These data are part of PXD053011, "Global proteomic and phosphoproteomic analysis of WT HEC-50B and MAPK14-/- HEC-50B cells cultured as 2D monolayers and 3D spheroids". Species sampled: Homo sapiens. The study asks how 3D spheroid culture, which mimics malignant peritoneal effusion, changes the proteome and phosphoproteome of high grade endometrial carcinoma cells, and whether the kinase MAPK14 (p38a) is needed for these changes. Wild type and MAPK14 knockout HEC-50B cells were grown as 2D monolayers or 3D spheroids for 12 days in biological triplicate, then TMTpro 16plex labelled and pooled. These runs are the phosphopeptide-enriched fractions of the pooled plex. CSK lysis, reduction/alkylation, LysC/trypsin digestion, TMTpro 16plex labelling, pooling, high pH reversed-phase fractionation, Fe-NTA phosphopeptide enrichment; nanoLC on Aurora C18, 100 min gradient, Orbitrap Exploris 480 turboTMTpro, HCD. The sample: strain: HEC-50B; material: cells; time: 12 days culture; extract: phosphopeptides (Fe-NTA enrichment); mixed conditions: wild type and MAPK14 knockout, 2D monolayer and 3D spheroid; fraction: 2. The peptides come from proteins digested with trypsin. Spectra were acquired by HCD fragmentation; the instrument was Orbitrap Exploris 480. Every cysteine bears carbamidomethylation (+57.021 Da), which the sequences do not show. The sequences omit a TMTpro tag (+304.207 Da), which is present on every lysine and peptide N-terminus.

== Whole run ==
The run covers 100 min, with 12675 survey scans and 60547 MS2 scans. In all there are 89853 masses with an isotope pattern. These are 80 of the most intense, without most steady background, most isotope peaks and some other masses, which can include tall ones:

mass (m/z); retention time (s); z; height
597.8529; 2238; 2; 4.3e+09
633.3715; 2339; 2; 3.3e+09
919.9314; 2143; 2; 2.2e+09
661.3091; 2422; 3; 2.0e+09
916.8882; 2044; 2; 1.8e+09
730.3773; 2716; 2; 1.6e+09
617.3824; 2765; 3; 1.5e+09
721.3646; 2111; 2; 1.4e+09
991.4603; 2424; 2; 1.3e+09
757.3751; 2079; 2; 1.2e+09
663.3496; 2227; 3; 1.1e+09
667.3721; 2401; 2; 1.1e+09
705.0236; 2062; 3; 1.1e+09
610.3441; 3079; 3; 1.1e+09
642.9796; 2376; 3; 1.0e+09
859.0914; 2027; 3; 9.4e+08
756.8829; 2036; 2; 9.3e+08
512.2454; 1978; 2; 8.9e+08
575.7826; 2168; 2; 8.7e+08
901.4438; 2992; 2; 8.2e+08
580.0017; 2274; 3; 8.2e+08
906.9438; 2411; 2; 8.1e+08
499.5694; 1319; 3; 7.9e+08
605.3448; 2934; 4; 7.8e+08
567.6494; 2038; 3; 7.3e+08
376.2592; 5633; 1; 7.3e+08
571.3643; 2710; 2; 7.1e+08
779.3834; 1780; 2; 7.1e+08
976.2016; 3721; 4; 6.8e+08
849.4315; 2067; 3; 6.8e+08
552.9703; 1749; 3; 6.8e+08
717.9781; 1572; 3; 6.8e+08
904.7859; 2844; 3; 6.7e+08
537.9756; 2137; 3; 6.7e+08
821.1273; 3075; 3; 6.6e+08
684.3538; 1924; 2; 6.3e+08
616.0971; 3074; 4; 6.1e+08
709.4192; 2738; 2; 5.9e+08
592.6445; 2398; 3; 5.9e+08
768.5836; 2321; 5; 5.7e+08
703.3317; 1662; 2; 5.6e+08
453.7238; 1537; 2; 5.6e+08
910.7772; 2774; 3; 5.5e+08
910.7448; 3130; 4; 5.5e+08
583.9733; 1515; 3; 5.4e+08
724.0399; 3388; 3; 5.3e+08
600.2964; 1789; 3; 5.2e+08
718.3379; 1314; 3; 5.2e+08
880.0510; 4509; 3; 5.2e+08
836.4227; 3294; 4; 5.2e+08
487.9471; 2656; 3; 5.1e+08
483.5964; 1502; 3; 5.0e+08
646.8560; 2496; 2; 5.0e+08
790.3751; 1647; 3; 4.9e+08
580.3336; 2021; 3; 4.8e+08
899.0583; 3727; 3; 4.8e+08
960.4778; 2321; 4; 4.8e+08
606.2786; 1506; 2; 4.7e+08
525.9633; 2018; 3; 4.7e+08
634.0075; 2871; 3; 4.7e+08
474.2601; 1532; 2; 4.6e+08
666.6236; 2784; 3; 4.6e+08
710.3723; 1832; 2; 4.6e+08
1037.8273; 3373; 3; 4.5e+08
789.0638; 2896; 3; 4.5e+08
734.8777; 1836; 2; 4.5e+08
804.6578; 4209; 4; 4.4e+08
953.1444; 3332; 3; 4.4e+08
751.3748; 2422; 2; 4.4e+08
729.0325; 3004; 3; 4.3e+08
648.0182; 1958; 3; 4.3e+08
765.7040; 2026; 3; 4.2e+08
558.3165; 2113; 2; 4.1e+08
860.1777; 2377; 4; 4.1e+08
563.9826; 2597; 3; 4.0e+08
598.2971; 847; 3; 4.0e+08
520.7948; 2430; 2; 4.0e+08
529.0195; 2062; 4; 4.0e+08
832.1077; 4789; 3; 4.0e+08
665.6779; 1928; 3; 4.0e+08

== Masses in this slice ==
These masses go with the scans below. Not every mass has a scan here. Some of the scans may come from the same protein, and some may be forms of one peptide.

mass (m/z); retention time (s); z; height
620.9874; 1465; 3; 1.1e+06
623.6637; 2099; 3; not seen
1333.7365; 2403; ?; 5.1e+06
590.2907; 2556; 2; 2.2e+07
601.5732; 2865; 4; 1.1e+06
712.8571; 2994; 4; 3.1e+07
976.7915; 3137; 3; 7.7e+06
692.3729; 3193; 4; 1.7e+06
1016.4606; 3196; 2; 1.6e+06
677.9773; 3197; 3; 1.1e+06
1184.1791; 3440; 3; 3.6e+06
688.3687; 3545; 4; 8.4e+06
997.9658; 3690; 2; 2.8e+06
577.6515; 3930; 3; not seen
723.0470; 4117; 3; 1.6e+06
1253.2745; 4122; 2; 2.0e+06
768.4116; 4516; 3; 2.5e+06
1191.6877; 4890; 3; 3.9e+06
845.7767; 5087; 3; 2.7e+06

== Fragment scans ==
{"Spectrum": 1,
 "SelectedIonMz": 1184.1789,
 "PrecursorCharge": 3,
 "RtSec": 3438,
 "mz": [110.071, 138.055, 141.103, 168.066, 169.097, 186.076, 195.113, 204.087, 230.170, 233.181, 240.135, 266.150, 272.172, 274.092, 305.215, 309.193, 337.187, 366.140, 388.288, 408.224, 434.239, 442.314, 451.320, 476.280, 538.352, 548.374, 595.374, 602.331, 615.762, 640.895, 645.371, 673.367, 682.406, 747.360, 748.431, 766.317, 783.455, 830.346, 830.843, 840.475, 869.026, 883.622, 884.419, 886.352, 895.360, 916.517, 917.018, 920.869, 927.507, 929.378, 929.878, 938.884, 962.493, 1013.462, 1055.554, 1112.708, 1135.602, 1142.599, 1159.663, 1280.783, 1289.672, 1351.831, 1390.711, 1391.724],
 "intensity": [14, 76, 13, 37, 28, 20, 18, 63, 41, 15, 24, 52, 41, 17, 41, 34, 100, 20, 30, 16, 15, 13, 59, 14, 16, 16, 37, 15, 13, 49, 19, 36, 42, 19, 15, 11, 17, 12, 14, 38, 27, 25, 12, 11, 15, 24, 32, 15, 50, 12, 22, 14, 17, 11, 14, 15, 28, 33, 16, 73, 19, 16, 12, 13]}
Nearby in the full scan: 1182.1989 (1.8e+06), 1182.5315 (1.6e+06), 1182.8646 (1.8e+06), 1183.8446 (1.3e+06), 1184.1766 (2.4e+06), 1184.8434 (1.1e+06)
Best hit: GNSS[+79.9663]DHEGCWNEESWTFSQSGTSGSK with an M+1 precursor - low, 45%; GNS[+79.9663]SDHEGCWN[+0.9840]EESWTFSQSGTSGSK - very low, 30%; GNS[+79.9663]SDHEGCWNEESWTFSQSGTSGSK with an M+1 precursor - very low, 20%
Protein: HMG box transcription factor BBX (BBX, Q8WY36)
Matched peaks (best match):
- y1+, 451.320
- y2+, 538.352
- y3+, 595.374
- y4+, 682.406
- y5+, 783.455
- y6+, 840.475
- y7+, 927.507
- y9+, 1142.599
- y10+, 1289.672
- y11+, 1390.711
- b2+, 476.280
- b5-H3PO4+, 747.360
- b6-H3PO4+, 884.419
- b7-H3PO4+, 1013.462
- b9-H3PO4++, 615.762
- b12-H3PO4++, 830.346
- immonium H, 110.071
- cleaved tag, 305.215
- b12-H3PO4++ isotope, 830.843
- y11+ isotope, 1391.724

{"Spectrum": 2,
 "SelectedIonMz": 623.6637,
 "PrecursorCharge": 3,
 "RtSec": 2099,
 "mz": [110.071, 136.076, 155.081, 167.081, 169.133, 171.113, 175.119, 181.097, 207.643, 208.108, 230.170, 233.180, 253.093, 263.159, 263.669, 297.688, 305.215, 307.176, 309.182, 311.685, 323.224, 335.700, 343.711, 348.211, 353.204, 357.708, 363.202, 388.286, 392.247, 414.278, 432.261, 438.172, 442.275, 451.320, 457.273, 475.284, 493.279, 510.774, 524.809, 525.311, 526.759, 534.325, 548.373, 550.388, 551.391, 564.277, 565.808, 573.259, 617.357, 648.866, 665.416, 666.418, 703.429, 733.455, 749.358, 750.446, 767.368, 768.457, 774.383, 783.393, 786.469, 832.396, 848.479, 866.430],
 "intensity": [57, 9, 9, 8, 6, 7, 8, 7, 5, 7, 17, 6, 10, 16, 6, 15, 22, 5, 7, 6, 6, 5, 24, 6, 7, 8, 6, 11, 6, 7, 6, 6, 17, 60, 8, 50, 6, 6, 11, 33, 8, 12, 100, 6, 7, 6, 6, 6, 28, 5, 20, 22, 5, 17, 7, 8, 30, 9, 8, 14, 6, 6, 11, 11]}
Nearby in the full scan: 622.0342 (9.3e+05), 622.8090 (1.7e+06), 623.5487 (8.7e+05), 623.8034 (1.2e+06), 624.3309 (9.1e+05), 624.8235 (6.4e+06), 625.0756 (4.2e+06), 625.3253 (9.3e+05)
Best hit: ST[+79.9663]PLTHDGQPK - high, 98%
Protein: HMG box transcription factor BBX (BBX, Q8WY36)
Matched peaks:
- y1+, 451.320
- y2+, 548.373
- y4+, 733.455
- y5+, 848.479
- y6++, 493.279
- y9++, 648.866
- b1+, 392.247
- b2+, 573.259
- b4+, 783.393
- b2-H3PO4+, 475.284
- b5-H3PO4+, 786.469
- b5-H2O+, 866.430
- internal-HDGQ, 438.172
- internal-PLTHD, 564.277
- immonium H, 110.071
- cleaved tag, 305.215

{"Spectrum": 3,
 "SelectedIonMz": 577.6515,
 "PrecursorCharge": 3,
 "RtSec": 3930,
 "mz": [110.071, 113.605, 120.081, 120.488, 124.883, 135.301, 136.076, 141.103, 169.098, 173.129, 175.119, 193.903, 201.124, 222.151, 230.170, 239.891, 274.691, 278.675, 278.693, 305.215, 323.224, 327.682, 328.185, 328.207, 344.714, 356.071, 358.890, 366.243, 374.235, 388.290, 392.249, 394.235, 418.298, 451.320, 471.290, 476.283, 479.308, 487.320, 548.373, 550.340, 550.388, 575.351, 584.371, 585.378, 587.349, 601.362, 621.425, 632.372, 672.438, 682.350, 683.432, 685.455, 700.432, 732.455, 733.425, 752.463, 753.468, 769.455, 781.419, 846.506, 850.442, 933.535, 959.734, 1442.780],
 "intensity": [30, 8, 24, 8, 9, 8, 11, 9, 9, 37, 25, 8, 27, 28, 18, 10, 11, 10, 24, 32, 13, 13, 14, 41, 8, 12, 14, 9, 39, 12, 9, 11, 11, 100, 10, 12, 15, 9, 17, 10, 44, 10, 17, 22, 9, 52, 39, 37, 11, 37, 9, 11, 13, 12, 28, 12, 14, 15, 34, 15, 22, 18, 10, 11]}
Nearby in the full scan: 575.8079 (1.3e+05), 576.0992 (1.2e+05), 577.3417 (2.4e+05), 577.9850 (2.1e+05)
Best hit: LS[+79.9663]NVSLTGVSTIR - high, 99%
Protein: Serine/threonine-protein kinase D1 (PRKD1, Q15139)
Matched peaks:
- y1+, 175.119
- y4+, 476.283
- y5+, 575.351
- y6+, 632.372
- y7+, 733.425
- y8+, 846.506
- y9+, 933.535
- b1+, 418.298
- b2-H3PO4+, 487.320
- b3-H3PO4+, 601.362
- b4-H3PO4+, 700.432
- cleaved tag, 305.215

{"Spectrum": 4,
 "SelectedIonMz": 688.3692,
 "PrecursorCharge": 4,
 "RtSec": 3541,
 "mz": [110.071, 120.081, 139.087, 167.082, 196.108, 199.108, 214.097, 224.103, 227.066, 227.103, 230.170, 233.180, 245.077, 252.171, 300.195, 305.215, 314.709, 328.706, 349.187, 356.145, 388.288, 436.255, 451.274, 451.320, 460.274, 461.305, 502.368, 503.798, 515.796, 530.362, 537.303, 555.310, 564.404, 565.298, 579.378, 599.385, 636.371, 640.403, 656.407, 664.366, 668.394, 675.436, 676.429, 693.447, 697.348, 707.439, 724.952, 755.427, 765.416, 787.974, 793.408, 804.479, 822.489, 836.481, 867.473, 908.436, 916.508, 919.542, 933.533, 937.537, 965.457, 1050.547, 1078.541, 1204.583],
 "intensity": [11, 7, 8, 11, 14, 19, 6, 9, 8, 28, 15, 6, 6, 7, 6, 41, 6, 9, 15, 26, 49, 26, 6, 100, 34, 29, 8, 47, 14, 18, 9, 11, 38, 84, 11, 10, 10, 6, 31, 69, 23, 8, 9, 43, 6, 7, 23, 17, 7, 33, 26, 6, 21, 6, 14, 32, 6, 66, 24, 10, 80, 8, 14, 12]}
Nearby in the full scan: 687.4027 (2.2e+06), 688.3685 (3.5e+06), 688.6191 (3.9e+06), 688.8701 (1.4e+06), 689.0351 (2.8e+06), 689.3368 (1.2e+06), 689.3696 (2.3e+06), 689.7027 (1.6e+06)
Best hit: MEVEDGLGS[+79.9663]PKPEEIK - high, 99%
Protein: Mediator of RNA polymerase II transcription subunit 13-like (MED13L, Q71F56)
Matched peaks:
- y1+, 451.320
- y2+, 564.404
- y3+, 693.447
- y4+, 822.489
- y5+, 919.542
- y5++, 460.274
- y6++, 676.429
- y7++, 724.952
- b1+, 436.255
- b2+, 565.298
- b3+, 664.366
- b4+, 793.408
- b5+, 908.436
- b6+, 965.457
- b7+, 1078.541
- y3-H2O+, 675.436
- y4-H2O+, 804.479
- y5-H2O++, 451.274
- y9-H3PO4++, 787.974
- b9-H3PO4+, 1204.583
- b11-H3PO4++, 867.473
- a2+, 537.303
- a3+, 636.371
- a4+, 765.416
- a7+, 1050.547
- internal-PE-CO, 199.108
- internal-ED-H2O, 227.066
- internal-PE, 227.103
- internal-ED, 245.077
- internal-PEE, 356.145
- internal-PK-CO, 502.368
- internal-PK, 530.362
- cleaved tag, 305.215

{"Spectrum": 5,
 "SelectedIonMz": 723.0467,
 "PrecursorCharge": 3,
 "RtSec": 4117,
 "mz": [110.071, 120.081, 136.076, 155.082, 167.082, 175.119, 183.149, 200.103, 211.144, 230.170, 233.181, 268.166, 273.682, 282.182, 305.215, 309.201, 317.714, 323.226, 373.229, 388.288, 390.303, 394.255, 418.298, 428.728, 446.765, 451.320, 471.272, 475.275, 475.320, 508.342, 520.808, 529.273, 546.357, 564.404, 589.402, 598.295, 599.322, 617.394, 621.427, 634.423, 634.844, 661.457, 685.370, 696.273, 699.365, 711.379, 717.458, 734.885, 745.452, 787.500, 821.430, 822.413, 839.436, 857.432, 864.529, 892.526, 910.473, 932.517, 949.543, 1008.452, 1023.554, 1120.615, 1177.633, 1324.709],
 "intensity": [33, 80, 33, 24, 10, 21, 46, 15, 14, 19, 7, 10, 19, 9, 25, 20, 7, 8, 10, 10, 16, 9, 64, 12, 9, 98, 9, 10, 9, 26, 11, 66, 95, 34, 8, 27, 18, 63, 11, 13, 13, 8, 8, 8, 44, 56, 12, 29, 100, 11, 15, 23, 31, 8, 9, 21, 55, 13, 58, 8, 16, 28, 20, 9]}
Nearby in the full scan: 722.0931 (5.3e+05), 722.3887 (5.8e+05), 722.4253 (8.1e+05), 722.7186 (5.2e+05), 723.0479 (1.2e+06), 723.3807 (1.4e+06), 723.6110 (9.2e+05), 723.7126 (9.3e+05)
Best hit: IQAQFGPLAQLS[+79.9663]PQER - high, 99%
Protein: Signal transducer and activator of transcription 5B (STAT5B, P51692)
Matched peaks:
- y1+, 175.119
- y4+, 529.273
- y5+, 696.273
- y8+, 1008.452
- b1+, 418.298
- b2+, 546.357
- b3+, 617.394
- b4+, 745.452
- b5+, 892.526
- b6+, 949.543
- y5-H3PO4+, 598.295
- y6-H3PO4+, 711.379
- y7-H3PO4+, 839.436
- y8-H3PO4+, 910.473
- y9-H3PO4+, 1023.554
- y10-H3PO4+, 1120.615
- y11-H3PO4+, 1177.633
- y12-H3PO4+, 1324.709
- b6-NH3+, 932.517
- a1+, 390.303
- a3+, 589.402
- a4+, 717.458
- a5+, 864.529
- internal-GP, 155.082
- internal-PL-CO, 183.149
- internal-QA, 200.103
- internal-PL, 211.144
- internal-GPL, 268.166
- internal-PLA, 282.182
- immonium F, 120.081
- cleaved tag, 305.215

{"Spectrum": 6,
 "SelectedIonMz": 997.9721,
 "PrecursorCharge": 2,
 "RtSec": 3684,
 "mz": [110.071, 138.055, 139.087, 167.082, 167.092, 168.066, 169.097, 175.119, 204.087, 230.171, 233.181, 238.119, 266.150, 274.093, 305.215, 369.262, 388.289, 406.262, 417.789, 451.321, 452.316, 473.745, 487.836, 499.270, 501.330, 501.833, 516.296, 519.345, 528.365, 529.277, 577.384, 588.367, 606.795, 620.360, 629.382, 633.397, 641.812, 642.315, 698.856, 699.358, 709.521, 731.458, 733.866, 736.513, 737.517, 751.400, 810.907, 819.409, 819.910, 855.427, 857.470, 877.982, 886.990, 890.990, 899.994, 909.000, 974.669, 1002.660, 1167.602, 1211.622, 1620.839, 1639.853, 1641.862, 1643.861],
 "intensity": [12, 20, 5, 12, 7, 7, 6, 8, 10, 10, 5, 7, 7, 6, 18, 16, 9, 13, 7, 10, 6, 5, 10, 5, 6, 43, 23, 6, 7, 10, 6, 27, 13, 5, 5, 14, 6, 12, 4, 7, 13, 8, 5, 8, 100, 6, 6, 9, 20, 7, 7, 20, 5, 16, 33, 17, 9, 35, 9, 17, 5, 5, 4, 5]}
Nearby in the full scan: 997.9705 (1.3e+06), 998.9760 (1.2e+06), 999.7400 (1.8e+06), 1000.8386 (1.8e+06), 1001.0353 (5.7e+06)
Best hit: TIS[+79.9663]PSTS[+79.9663]NNIPLMR - very low, 35%; TIS[+79.9663]PS[+79.9663]TSNNIPLMR - very low, 35%; TIS[+79.9663]PST[+79.9663]SNNIPLMR - very low, 15%
Protein: Serine/threonine-protein kinase D1 (PRKD1, Q15139) (or a close relative)
Matched peaks (best match):
- y1+, 175.119
- y4+, 516.296
- y5+, 629.382
- y7+, 857.470
- b1+, 406.262
- b2+, 519.345
- y4-NH3+, 499.270
- y11-H3PO4+, 1211.622
- b3-H3PO4+, 588.367
- cleaved tag, 305.215

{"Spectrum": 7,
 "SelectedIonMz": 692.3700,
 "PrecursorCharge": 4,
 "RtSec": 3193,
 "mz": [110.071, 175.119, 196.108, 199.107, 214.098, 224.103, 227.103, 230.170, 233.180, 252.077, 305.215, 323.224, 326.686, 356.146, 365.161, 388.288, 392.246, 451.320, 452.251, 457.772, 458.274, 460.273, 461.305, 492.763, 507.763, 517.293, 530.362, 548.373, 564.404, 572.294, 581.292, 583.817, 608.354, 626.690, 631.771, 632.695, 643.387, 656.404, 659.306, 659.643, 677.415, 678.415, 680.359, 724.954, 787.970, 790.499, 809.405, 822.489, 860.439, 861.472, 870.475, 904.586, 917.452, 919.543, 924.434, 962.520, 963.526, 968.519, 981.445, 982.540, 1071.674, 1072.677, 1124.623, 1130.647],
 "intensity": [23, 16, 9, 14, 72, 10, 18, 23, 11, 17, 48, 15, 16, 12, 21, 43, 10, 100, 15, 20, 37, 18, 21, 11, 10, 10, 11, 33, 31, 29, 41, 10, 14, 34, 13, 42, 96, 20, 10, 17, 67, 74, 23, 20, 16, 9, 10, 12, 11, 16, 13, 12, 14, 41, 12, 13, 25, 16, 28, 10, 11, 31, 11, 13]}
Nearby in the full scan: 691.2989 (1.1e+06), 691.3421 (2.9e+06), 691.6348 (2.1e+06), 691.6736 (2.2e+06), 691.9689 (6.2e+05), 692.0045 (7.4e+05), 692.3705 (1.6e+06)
Compared with scan 4, the neutral mass is about 16.00 Da heavier. The peaks in common include that scan's y1+, y2+, y4+, y5+, y5++ and y7++. Shifted by that mass: scan 4's b1+ to 452.251, b2+ to 581.292, b3+ to 680.359, b4+ to 809.405, b5+ to 924.434.
Best hit: M[+15.9949]EVEDGLGS[+79.9663]PKPEEIK - high, 99%
Protein: Mediator of RNA polymerase II transcription subunit 13-like (MED13L, Q71F56)
Matched peaks:
- y1+, 451.320
- y2+, 564.404
- y4+, 822.489
- y5+, 919.543
- y5++, 460.273
- y7++, 724.954
- b1+, 452.251
- b2+, 581.292
- b3+, 680.359
- b4+, 809.405
- b5+, 924.434
- b6+, 981.445
- y9-H3PO4++, 787.970
- b2-CH4SO+, 517.293
- b6-CH4SO+, 917.452
- internal-PEE, 356.146
- cleaved tag, 305.215

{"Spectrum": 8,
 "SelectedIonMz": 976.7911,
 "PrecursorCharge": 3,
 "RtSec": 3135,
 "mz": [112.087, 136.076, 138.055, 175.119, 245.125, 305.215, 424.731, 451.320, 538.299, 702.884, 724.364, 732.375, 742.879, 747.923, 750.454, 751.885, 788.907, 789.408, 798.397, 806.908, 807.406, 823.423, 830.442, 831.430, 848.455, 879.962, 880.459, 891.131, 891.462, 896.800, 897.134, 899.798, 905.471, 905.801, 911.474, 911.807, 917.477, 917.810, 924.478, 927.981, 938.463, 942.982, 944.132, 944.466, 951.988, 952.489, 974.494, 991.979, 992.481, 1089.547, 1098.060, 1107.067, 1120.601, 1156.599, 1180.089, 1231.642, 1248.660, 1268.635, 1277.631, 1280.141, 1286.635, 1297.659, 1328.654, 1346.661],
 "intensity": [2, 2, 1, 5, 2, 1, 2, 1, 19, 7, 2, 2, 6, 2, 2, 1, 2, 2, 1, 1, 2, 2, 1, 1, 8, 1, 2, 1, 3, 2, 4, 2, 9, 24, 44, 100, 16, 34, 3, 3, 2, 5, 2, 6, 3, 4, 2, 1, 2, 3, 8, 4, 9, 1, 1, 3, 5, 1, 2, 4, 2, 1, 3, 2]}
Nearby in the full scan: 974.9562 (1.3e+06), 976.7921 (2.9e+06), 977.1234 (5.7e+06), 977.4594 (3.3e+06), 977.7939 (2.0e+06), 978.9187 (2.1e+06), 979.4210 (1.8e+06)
Best hit: GNRTDGS[+79.9663]IS[+79.9663]GDRQPVTVADYISR - high, 99%
Protein: RNA-binding protein FXR2 (FXR2, P51116)
Matched peaks:
- y1+, 175.119
- y4+, 538.299
- y6+, 724.364
- y8+, 924.478
- y10+, 1120.601
- y11+, 1248.660
- y12++, 702.884
- y14++, 788.907
- b5+, 848.455
- b5++, 424.731
- b6+, 905.471
- y2-NH3+, 245.125
- y11-NH3+, 1231.642
- y13-NH3++, 751.885
- y16-H3PO4++, 879.962
- y18-H3PO4++, 991.979
- b5-H2O+, 830.442
- b5-NH3+, 831.430
- b7-H3PO4+, 974.494
- precursor-H3PO4+++, 944.132
- immonium R-NH3, 112.087
- immonium Y, 136.076
- cleaved tag, 305.215
- y14++ isotope, 789.408
- y16-H3PO4++ isotope, 880.459
- precursor-H3PO4+++ isotope, 944.466
- y18-H3PO4++ isotope, 992.481

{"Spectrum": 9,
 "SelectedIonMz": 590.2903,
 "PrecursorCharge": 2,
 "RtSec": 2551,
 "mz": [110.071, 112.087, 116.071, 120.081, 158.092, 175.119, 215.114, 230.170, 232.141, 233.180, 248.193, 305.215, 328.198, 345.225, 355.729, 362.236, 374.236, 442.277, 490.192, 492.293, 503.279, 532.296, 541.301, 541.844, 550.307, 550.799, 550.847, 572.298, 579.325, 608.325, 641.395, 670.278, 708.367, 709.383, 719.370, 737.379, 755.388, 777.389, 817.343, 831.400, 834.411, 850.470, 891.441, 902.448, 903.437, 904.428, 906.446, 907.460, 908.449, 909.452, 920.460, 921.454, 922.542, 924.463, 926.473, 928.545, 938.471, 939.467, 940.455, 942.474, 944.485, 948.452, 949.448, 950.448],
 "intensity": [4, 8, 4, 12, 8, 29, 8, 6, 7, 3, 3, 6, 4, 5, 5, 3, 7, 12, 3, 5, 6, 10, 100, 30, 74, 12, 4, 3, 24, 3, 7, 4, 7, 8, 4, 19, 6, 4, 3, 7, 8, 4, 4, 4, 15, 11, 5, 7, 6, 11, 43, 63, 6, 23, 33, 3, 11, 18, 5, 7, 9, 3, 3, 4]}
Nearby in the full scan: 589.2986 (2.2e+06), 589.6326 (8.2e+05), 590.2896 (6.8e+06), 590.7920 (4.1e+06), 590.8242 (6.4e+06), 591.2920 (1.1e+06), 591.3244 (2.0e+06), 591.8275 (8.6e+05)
Best hit: S[+79.9663]ESFIGR - high, 99%
Protein: Serine/threonine-protein kinase D1 (PRKD1, Q15139)
Matched peaks:
- y1+, 175.119
- y2+, 232.141
- y3+, 345.225
- y4+, 492.293
- y5+, 579.325
- y6+, 708.367
- y1-NH3+, 158.092
- y2-NH3+, 215.114
- y3-NH3+, 328.198
- b2-H3PO4+, 503.279
- b3-H2O+, 670.278
- b4-H3PO4+, 737.379
- b4-H2O+, 817.343
- b5-H3PO4+, 850.470
- precursor-H3PO4++, 541.301
- immonium R-NH3, 112.087
- immonium F, 120.081
- cleaved tag, 305.215

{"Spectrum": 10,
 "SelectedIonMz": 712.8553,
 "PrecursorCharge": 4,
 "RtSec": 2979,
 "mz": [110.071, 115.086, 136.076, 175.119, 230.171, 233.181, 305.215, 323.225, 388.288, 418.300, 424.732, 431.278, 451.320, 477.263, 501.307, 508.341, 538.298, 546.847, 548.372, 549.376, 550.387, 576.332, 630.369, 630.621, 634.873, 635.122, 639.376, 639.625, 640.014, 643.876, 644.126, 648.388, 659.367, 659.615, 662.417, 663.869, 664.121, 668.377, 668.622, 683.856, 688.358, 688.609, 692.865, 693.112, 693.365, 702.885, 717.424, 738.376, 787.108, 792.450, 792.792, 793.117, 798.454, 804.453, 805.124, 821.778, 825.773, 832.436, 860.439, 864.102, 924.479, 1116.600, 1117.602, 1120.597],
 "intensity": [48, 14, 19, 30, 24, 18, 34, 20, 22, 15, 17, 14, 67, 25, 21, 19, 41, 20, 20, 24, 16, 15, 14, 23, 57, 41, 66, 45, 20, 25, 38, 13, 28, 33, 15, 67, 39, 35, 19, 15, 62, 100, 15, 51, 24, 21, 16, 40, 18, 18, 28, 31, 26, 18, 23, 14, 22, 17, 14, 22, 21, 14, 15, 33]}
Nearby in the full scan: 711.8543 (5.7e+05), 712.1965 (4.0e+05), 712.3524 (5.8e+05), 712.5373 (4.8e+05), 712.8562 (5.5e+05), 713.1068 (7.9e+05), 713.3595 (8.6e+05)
Relative to scan 8, the neutral mass is about 79.96 Da lighter. Recurring here: that scan's b5++, y1+, y4+, y8+, y10+ and y12++.
Best hit: GNRTDGS[+79.9663]ISGDRQPVTVADYISR - low, 55%; GNRTDGSIS[+79.9663]GDRQPVTVADYISR - very low, 15%; GNRT[+79.9663]DGSISGDRQPVTVADYISR - very low, 15%
Protein: RNA-binding protein FXR2 (FXR2, P51116)
Matched peaks (best match):
- y1+, 175.119
- y4+, 538.298
- y8+, 924.479
- y10+, 1120.597
- y12++, 702.885
- b5++, 424.732
- precursor-H3PO4++++, 688.358
- immonium Y, 136.076
- cleaved tag, 305.215
- precursor-H3PO4++++ isotope, 688.609

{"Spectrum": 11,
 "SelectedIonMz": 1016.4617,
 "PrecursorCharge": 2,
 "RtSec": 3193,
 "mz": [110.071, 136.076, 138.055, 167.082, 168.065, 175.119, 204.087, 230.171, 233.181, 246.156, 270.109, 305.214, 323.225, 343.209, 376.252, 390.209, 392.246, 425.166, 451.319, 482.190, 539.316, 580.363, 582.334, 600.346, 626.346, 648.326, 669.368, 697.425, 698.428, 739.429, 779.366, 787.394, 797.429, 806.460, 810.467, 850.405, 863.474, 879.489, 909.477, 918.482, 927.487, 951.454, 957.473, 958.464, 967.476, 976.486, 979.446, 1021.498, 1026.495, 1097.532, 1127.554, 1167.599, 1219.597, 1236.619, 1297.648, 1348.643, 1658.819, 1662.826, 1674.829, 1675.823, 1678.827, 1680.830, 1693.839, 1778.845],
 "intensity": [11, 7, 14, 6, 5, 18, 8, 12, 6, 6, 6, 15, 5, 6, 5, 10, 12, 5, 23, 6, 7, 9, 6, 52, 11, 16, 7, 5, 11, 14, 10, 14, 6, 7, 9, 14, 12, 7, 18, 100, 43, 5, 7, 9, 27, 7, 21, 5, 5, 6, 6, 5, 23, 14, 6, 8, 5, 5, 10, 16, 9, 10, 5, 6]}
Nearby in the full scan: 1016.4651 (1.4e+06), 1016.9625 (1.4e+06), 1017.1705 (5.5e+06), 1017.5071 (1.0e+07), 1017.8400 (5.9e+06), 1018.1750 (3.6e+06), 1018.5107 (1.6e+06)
Best hit: SFSLAS[+79.9663]SSNS[+79.9663]PISQR - fairly high, 95%
Protein: Oxysterol-binding protein-related protein 11 (OSBPL11, Q9BXB4)
Matched peaks:
- y1+, 175.119
- y3+, 390.209
- y5+, 600.346
- b1+, 392.246
- b2+, 539.316
- b3+, 626.346
- b4+, 739.429
- b5+, 810.467
- y5-H2O+, 582.334
- y6-H3PO4+, 669.368
- y9-H3PO4+, 957.473
- b6-H3PO4+, 879.489
- b9-H3PO4+, 1167.599
- precursor-H3PO4++, 967.476
- cleaved tag, 305.214

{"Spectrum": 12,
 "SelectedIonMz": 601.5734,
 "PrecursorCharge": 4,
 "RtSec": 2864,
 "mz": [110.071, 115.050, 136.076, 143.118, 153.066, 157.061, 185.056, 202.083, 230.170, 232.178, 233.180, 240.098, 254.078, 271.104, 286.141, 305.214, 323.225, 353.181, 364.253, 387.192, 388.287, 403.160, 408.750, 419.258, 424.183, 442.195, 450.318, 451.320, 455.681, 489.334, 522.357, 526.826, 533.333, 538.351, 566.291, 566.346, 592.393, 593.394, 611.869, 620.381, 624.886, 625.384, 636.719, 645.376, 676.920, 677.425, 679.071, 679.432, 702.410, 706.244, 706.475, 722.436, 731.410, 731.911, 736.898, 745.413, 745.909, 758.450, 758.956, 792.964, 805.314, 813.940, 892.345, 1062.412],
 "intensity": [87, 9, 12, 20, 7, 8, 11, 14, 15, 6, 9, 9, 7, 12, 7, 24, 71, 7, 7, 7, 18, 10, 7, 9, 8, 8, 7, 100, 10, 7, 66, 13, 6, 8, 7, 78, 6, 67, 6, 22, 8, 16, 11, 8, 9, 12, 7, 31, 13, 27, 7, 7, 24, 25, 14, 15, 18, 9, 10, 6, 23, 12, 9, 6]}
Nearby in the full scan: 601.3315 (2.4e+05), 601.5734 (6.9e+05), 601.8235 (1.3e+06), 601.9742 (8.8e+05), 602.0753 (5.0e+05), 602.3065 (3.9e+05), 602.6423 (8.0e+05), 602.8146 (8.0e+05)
Best hit: SNSQS[+79.9663]YIGRPIHLDK - low, 50%; S[+79.9663]NSQSYIGRPIHLDK - very low, 25%; SNS[+79.9663]QSYIGRPIHLDK - very low, 20%
Protein: Serine/threonine-protein kinase D1 (PRKD1, Q15139)
Matched peaks (best match):
- y1+, 451.320
- y2+, 566.346
- y3+, 679.432
- y4++, 408.750
- y8++, 620.381
- y9++, 676.920
- y10++, 758.450
- y8-NH3++, 611.869
- y11-H3PO4++, 792.964
- b11-H3PO4++, 745.413
- b12-H3PO4++, 813.940
- a1+, 364.253
- immonium H, 110.071
- immonium Y, 136.076
- cleaved tag, 305.214
- y9++ isotope, 677.425
- b11-H3PO4++ isotope, 745.909
- y10++ isotope, 758.956

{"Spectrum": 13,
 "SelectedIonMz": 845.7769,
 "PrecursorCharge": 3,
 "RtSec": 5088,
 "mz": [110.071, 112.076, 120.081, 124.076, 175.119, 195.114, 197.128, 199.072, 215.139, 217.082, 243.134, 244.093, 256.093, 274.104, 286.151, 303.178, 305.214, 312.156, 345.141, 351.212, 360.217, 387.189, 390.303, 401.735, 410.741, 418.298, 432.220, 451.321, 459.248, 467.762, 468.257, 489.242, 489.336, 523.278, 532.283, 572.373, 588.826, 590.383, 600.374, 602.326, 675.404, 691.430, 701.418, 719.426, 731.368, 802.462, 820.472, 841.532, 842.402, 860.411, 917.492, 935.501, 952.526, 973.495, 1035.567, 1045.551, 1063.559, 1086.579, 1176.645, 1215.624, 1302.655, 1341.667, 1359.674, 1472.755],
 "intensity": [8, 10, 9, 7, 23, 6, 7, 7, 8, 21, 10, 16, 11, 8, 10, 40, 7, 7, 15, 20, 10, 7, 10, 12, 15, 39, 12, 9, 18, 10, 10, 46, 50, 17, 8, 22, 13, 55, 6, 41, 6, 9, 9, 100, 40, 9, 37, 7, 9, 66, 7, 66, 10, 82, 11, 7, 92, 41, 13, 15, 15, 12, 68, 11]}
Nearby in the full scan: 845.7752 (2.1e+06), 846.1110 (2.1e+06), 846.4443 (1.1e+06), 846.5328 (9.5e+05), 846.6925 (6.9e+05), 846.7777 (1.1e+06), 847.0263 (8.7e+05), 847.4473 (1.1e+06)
Best hit: IATETDQIGSEIIEELGEQR - high, 99%
Protein: Vesicle transport through interaction with t-SNAREs homolog 1B (VTI1B, Q9UEU0)
Matched peaks:
- y1+, 175.119
- y2+, 303.178
- y3+, 432.220
- y4+, 489.242
- y5+, 602.326
- y6+, 731.368
- y7+, 860.411
- y8+, 973.495
- y9+, 1086.579
- y10+, 1215.624
- y11+, 1302.655
- y12+, 1359.674
- y13+, 1472.755
- b1+, 418.298
- b2+, 489.336
- b3+, 590.383
- b4+, 719.426
- b5+, 820.472
- b6+, 935.501
- b7+, 1063.559
- b8+, 1176.645
- y2-NH3+, 286.151
- y7-H2O+, 842.402
- y12-H2O+, 1341.667
- b3-H2O+, 572.373
- b4-H2O+, 701.418
- b5-H2O+, 802.462
- b6-H2O+, 917.492
- b7-H2O+, 1045.551
- a1+, 390.303
- a4+, 691.430
- a7+, 1035.567
- internal-TD-H2O, 199.072
- internal-EI-CO, 215.139
- internal-TD, 217.082
- internal-EI, 243.134
- internal-DQ, 244.093
- internal-GSE-H2O, 256.093
- internal-GSE, 274.104
- internal-TDQ, 345.141
- internal-IGSE, 387.189
- cleaved tag, 305.214

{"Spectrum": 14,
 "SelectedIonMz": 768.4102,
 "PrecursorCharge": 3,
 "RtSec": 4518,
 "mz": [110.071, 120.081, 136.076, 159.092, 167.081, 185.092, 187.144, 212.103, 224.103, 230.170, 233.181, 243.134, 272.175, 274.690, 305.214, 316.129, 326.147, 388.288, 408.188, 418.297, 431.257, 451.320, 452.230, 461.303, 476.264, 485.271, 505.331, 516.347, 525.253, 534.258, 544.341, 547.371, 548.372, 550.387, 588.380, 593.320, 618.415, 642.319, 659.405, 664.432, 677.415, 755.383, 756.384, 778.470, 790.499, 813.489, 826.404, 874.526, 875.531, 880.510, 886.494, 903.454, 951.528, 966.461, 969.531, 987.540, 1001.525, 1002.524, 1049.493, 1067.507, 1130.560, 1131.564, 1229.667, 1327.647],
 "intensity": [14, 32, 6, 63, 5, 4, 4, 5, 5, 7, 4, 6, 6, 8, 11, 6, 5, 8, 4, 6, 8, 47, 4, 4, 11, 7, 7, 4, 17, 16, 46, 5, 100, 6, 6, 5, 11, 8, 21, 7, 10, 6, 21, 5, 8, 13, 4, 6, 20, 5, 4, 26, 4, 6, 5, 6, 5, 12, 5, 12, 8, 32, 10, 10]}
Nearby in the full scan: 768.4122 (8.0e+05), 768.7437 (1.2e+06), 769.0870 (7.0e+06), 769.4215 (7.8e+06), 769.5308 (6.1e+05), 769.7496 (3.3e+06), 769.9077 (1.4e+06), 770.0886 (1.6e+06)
Best hit: GS[+79.9663]LPSGTTIEWLEPK - high, 99%
Protein: Oxysterol-binding protein-related protein 11 (OSBPL11, Q9BXB4)
Matched peaks:
- y1+, 451.320
- y2+, 548.372
- y2++, 274.690
- y3+, 677.415
- y4+, 790.499
- b3+, 642.319
- b5+, 826.404
- b10+, 1327.647
- y3-H2O+, 659.405
- b2-H3PO4+, 431.257
- b3-H3PO4+, 544.341
- b7-H3PO4+, 886.494
- b7-H2O+, 966.461
- b8-H3PO4+, 987.540
- b8-H2O+, 1067.507
- b10-H3PO4+, 1229.667
- internal-PS-H2O, 167.081
- internal-PS, 185.092
- internal-IE, 243.134
- internal-EW, 316.129
- immonium W, 159.092
- cleaved tag, 305.214
Probable co-eluting peptide: NSSYFVEWIPNNVK [z=3] - y2+ 550.387, b3+ 593.320, y3+ 664.432, b4+ 756.384, y4+ 778.470, y5+ 875.531, b5+ 903.454, b6+ 1002.524, b7+ 1131.564

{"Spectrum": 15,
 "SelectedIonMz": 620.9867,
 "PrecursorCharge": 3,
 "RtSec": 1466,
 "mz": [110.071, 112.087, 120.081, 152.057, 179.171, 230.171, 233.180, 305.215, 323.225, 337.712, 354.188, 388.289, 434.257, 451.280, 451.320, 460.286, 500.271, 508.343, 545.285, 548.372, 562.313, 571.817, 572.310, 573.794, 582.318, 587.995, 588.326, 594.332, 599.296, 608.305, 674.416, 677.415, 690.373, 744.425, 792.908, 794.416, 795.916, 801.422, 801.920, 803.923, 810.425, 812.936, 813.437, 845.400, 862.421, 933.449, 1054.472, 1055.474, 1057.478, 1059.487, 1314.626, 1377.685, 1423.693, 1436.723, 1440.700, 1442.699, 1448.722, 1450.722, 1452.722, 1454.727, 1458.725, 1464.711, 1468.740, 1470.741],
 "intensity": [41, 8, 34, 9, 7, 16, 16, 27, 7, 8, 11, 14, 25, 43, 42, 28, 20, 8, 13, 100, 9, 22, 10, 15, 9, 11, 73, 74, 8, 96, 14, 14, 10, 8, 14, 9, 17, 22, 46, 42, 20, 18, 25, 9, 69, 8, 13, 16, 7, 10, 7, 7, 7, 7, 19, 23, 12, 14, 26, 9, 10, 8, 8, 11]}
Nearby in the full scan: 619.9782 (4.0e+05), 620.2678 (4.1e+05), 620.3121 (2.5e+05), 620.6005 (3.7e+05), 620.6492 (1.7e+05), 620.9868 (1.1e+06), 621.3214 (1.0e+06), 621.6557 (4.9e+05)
Best hit: EQQGDARGS[+79.9663]PK - high, 99%
Protein: Zinc finger and BTB domain-containing protein 26 (ZBTB26, Q9HCK0)
Matched peaks:
- y1+, 451.320
- y2+, 548.372
- y6++, 500.271
- b1+, 434.257
- b2+, 562.313
- b3+, 690.373
- b5+, 862.421
- b7++, 545.285
- b8++, 573.794
- y4-H3PO4+, 674.416
- y4-H3PO4++, 337.712
- y6-H3PO4++, 451.280
- b5-NH3+, 845.400
- b9-H3PO4++, 608.305
- precursor-H3PO4+++, 588.326
- immonium R-NH3, 112.087
- cleaved tag, 305.215

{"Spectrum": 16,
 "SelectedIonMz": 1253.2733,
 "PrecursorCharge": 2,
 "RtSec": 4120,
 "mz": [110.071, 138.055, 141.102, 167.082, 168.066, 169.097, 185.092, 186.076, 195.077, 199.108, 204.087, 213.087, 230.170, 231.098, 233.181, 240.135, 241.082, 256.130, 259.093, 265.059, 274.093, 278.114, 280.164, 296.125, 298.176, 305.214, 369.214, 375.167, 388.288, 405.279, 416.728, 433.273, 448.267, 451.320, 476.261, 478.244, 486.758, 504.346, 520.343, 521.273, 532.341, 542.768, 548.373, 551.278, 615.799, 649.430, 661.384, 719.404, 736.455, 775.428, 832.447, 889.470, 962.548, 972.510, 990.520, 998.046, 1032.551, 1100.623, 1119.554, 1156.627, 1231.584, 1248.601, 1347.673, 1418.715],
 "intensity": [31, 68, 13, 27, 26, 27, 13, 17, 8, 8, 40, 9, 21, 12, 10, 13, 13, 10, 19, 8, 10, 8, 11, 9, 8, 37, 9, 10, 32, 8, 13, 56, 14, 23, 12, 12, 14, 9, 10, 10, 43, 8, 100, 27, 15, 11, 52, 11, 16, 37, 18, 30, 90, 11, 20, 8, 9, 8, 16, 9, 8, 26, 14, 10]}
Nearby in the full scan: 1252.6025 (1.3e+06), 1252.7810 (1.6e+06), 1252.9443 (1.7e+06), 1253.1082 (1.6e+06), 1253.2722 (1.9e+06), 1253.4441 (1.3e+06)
Best hit: not identified

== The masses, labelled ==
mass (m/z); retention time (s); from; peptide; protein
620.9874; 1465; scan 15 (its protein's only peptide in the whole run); EQQGDARGS[+79.9663]PK; ZBTB26 (rests on one peptide)
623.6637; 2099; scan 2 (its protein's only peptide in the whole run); ST[+79.9663]PLTHDGQPK; BBX (rests on one peptide)
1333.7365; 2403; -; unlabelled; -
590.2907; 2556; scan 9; S[+79.9663]ESFIGR; PRKD1
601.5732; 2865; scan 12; SNSQS[+79.9663]YIGRPIHLDK (site uncertain); PRKD1
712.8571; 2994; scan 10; GNRTDGS[+79.9663]ISGDRQPVTVADYISR (site uncertain); FXR2
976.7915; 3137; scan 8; GNRTDGS[+79.9663]IS[+79.9663]GDRQPVTVADYISR; FXR2
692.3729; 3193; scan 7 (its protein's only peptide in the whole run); M[+15.9949]EVEDGLGS[+79.9663]PKPEEIK; MED13L (rests on one peptide)
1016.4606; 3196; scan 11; SFSLAS[+79.9663]SSNS[+79.9663]PISQR; OSBPL11
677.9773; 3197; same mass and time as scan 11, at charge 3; SFSLAS[+79.9663]SSNS[+79.9663]PISQR; OSBPL11
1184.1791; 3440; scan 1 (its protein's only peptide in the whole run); GNSS[+79.9663]DHEGCWNEESWTFSQSGTSGSK with an M+1 precursor (modification uncertain); BBX (rests on one peptide)
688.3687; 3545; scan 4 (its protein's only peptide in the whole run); MEVEDGLGS[+79.9663]PKPEEIK; MED13L (rests on one peptide)
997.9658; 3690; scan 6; TIS[+79.9663]PSTS[+79.9663]NNIPLMR (site uncertain); PRKD1 (or a close relative)
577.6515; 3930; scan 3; LS[+79.9663]NVSLTGVSTIR; PRKD1
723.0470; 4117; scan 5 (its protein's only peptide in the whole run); IQAQFGPLAQLS[+79.9663]PQER; STAT5B (rests on one peptide)
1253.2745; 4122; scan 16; unlabelled; -
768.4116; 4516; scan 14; GS[+79.9663]LPSGTTIEWLEPK; OSBPL11
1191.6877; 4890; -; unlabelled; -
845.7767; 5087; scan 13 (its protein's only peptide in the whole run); IATETDQIGSEIIEELGEQR; VTI1B (rests on one peptide)

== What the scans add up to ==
- Scans 1 and 2: 2 peptides of HMG box transcription factor BBX (BBX, Q8WY36). These scans cover residues 646-671 and 917-927 of its 941 residues.
- Scans 3, 6, 9 and 12: 4 peptides of Serine/threonine-protein kinase D1 (PRKD1, Q15139). These scans cover residues 204-216, 237-243, 247-261 and 395-408 of its 912 residues. 1 of the peptides could also come from a close relative.
- Scans 11 and 14: 2 peptides of Oxysterol-binding protein-related protein 11 (OSBPL11, Q9BXB4). These scans cover residues 172-186 and 285-299 of its 747 residues.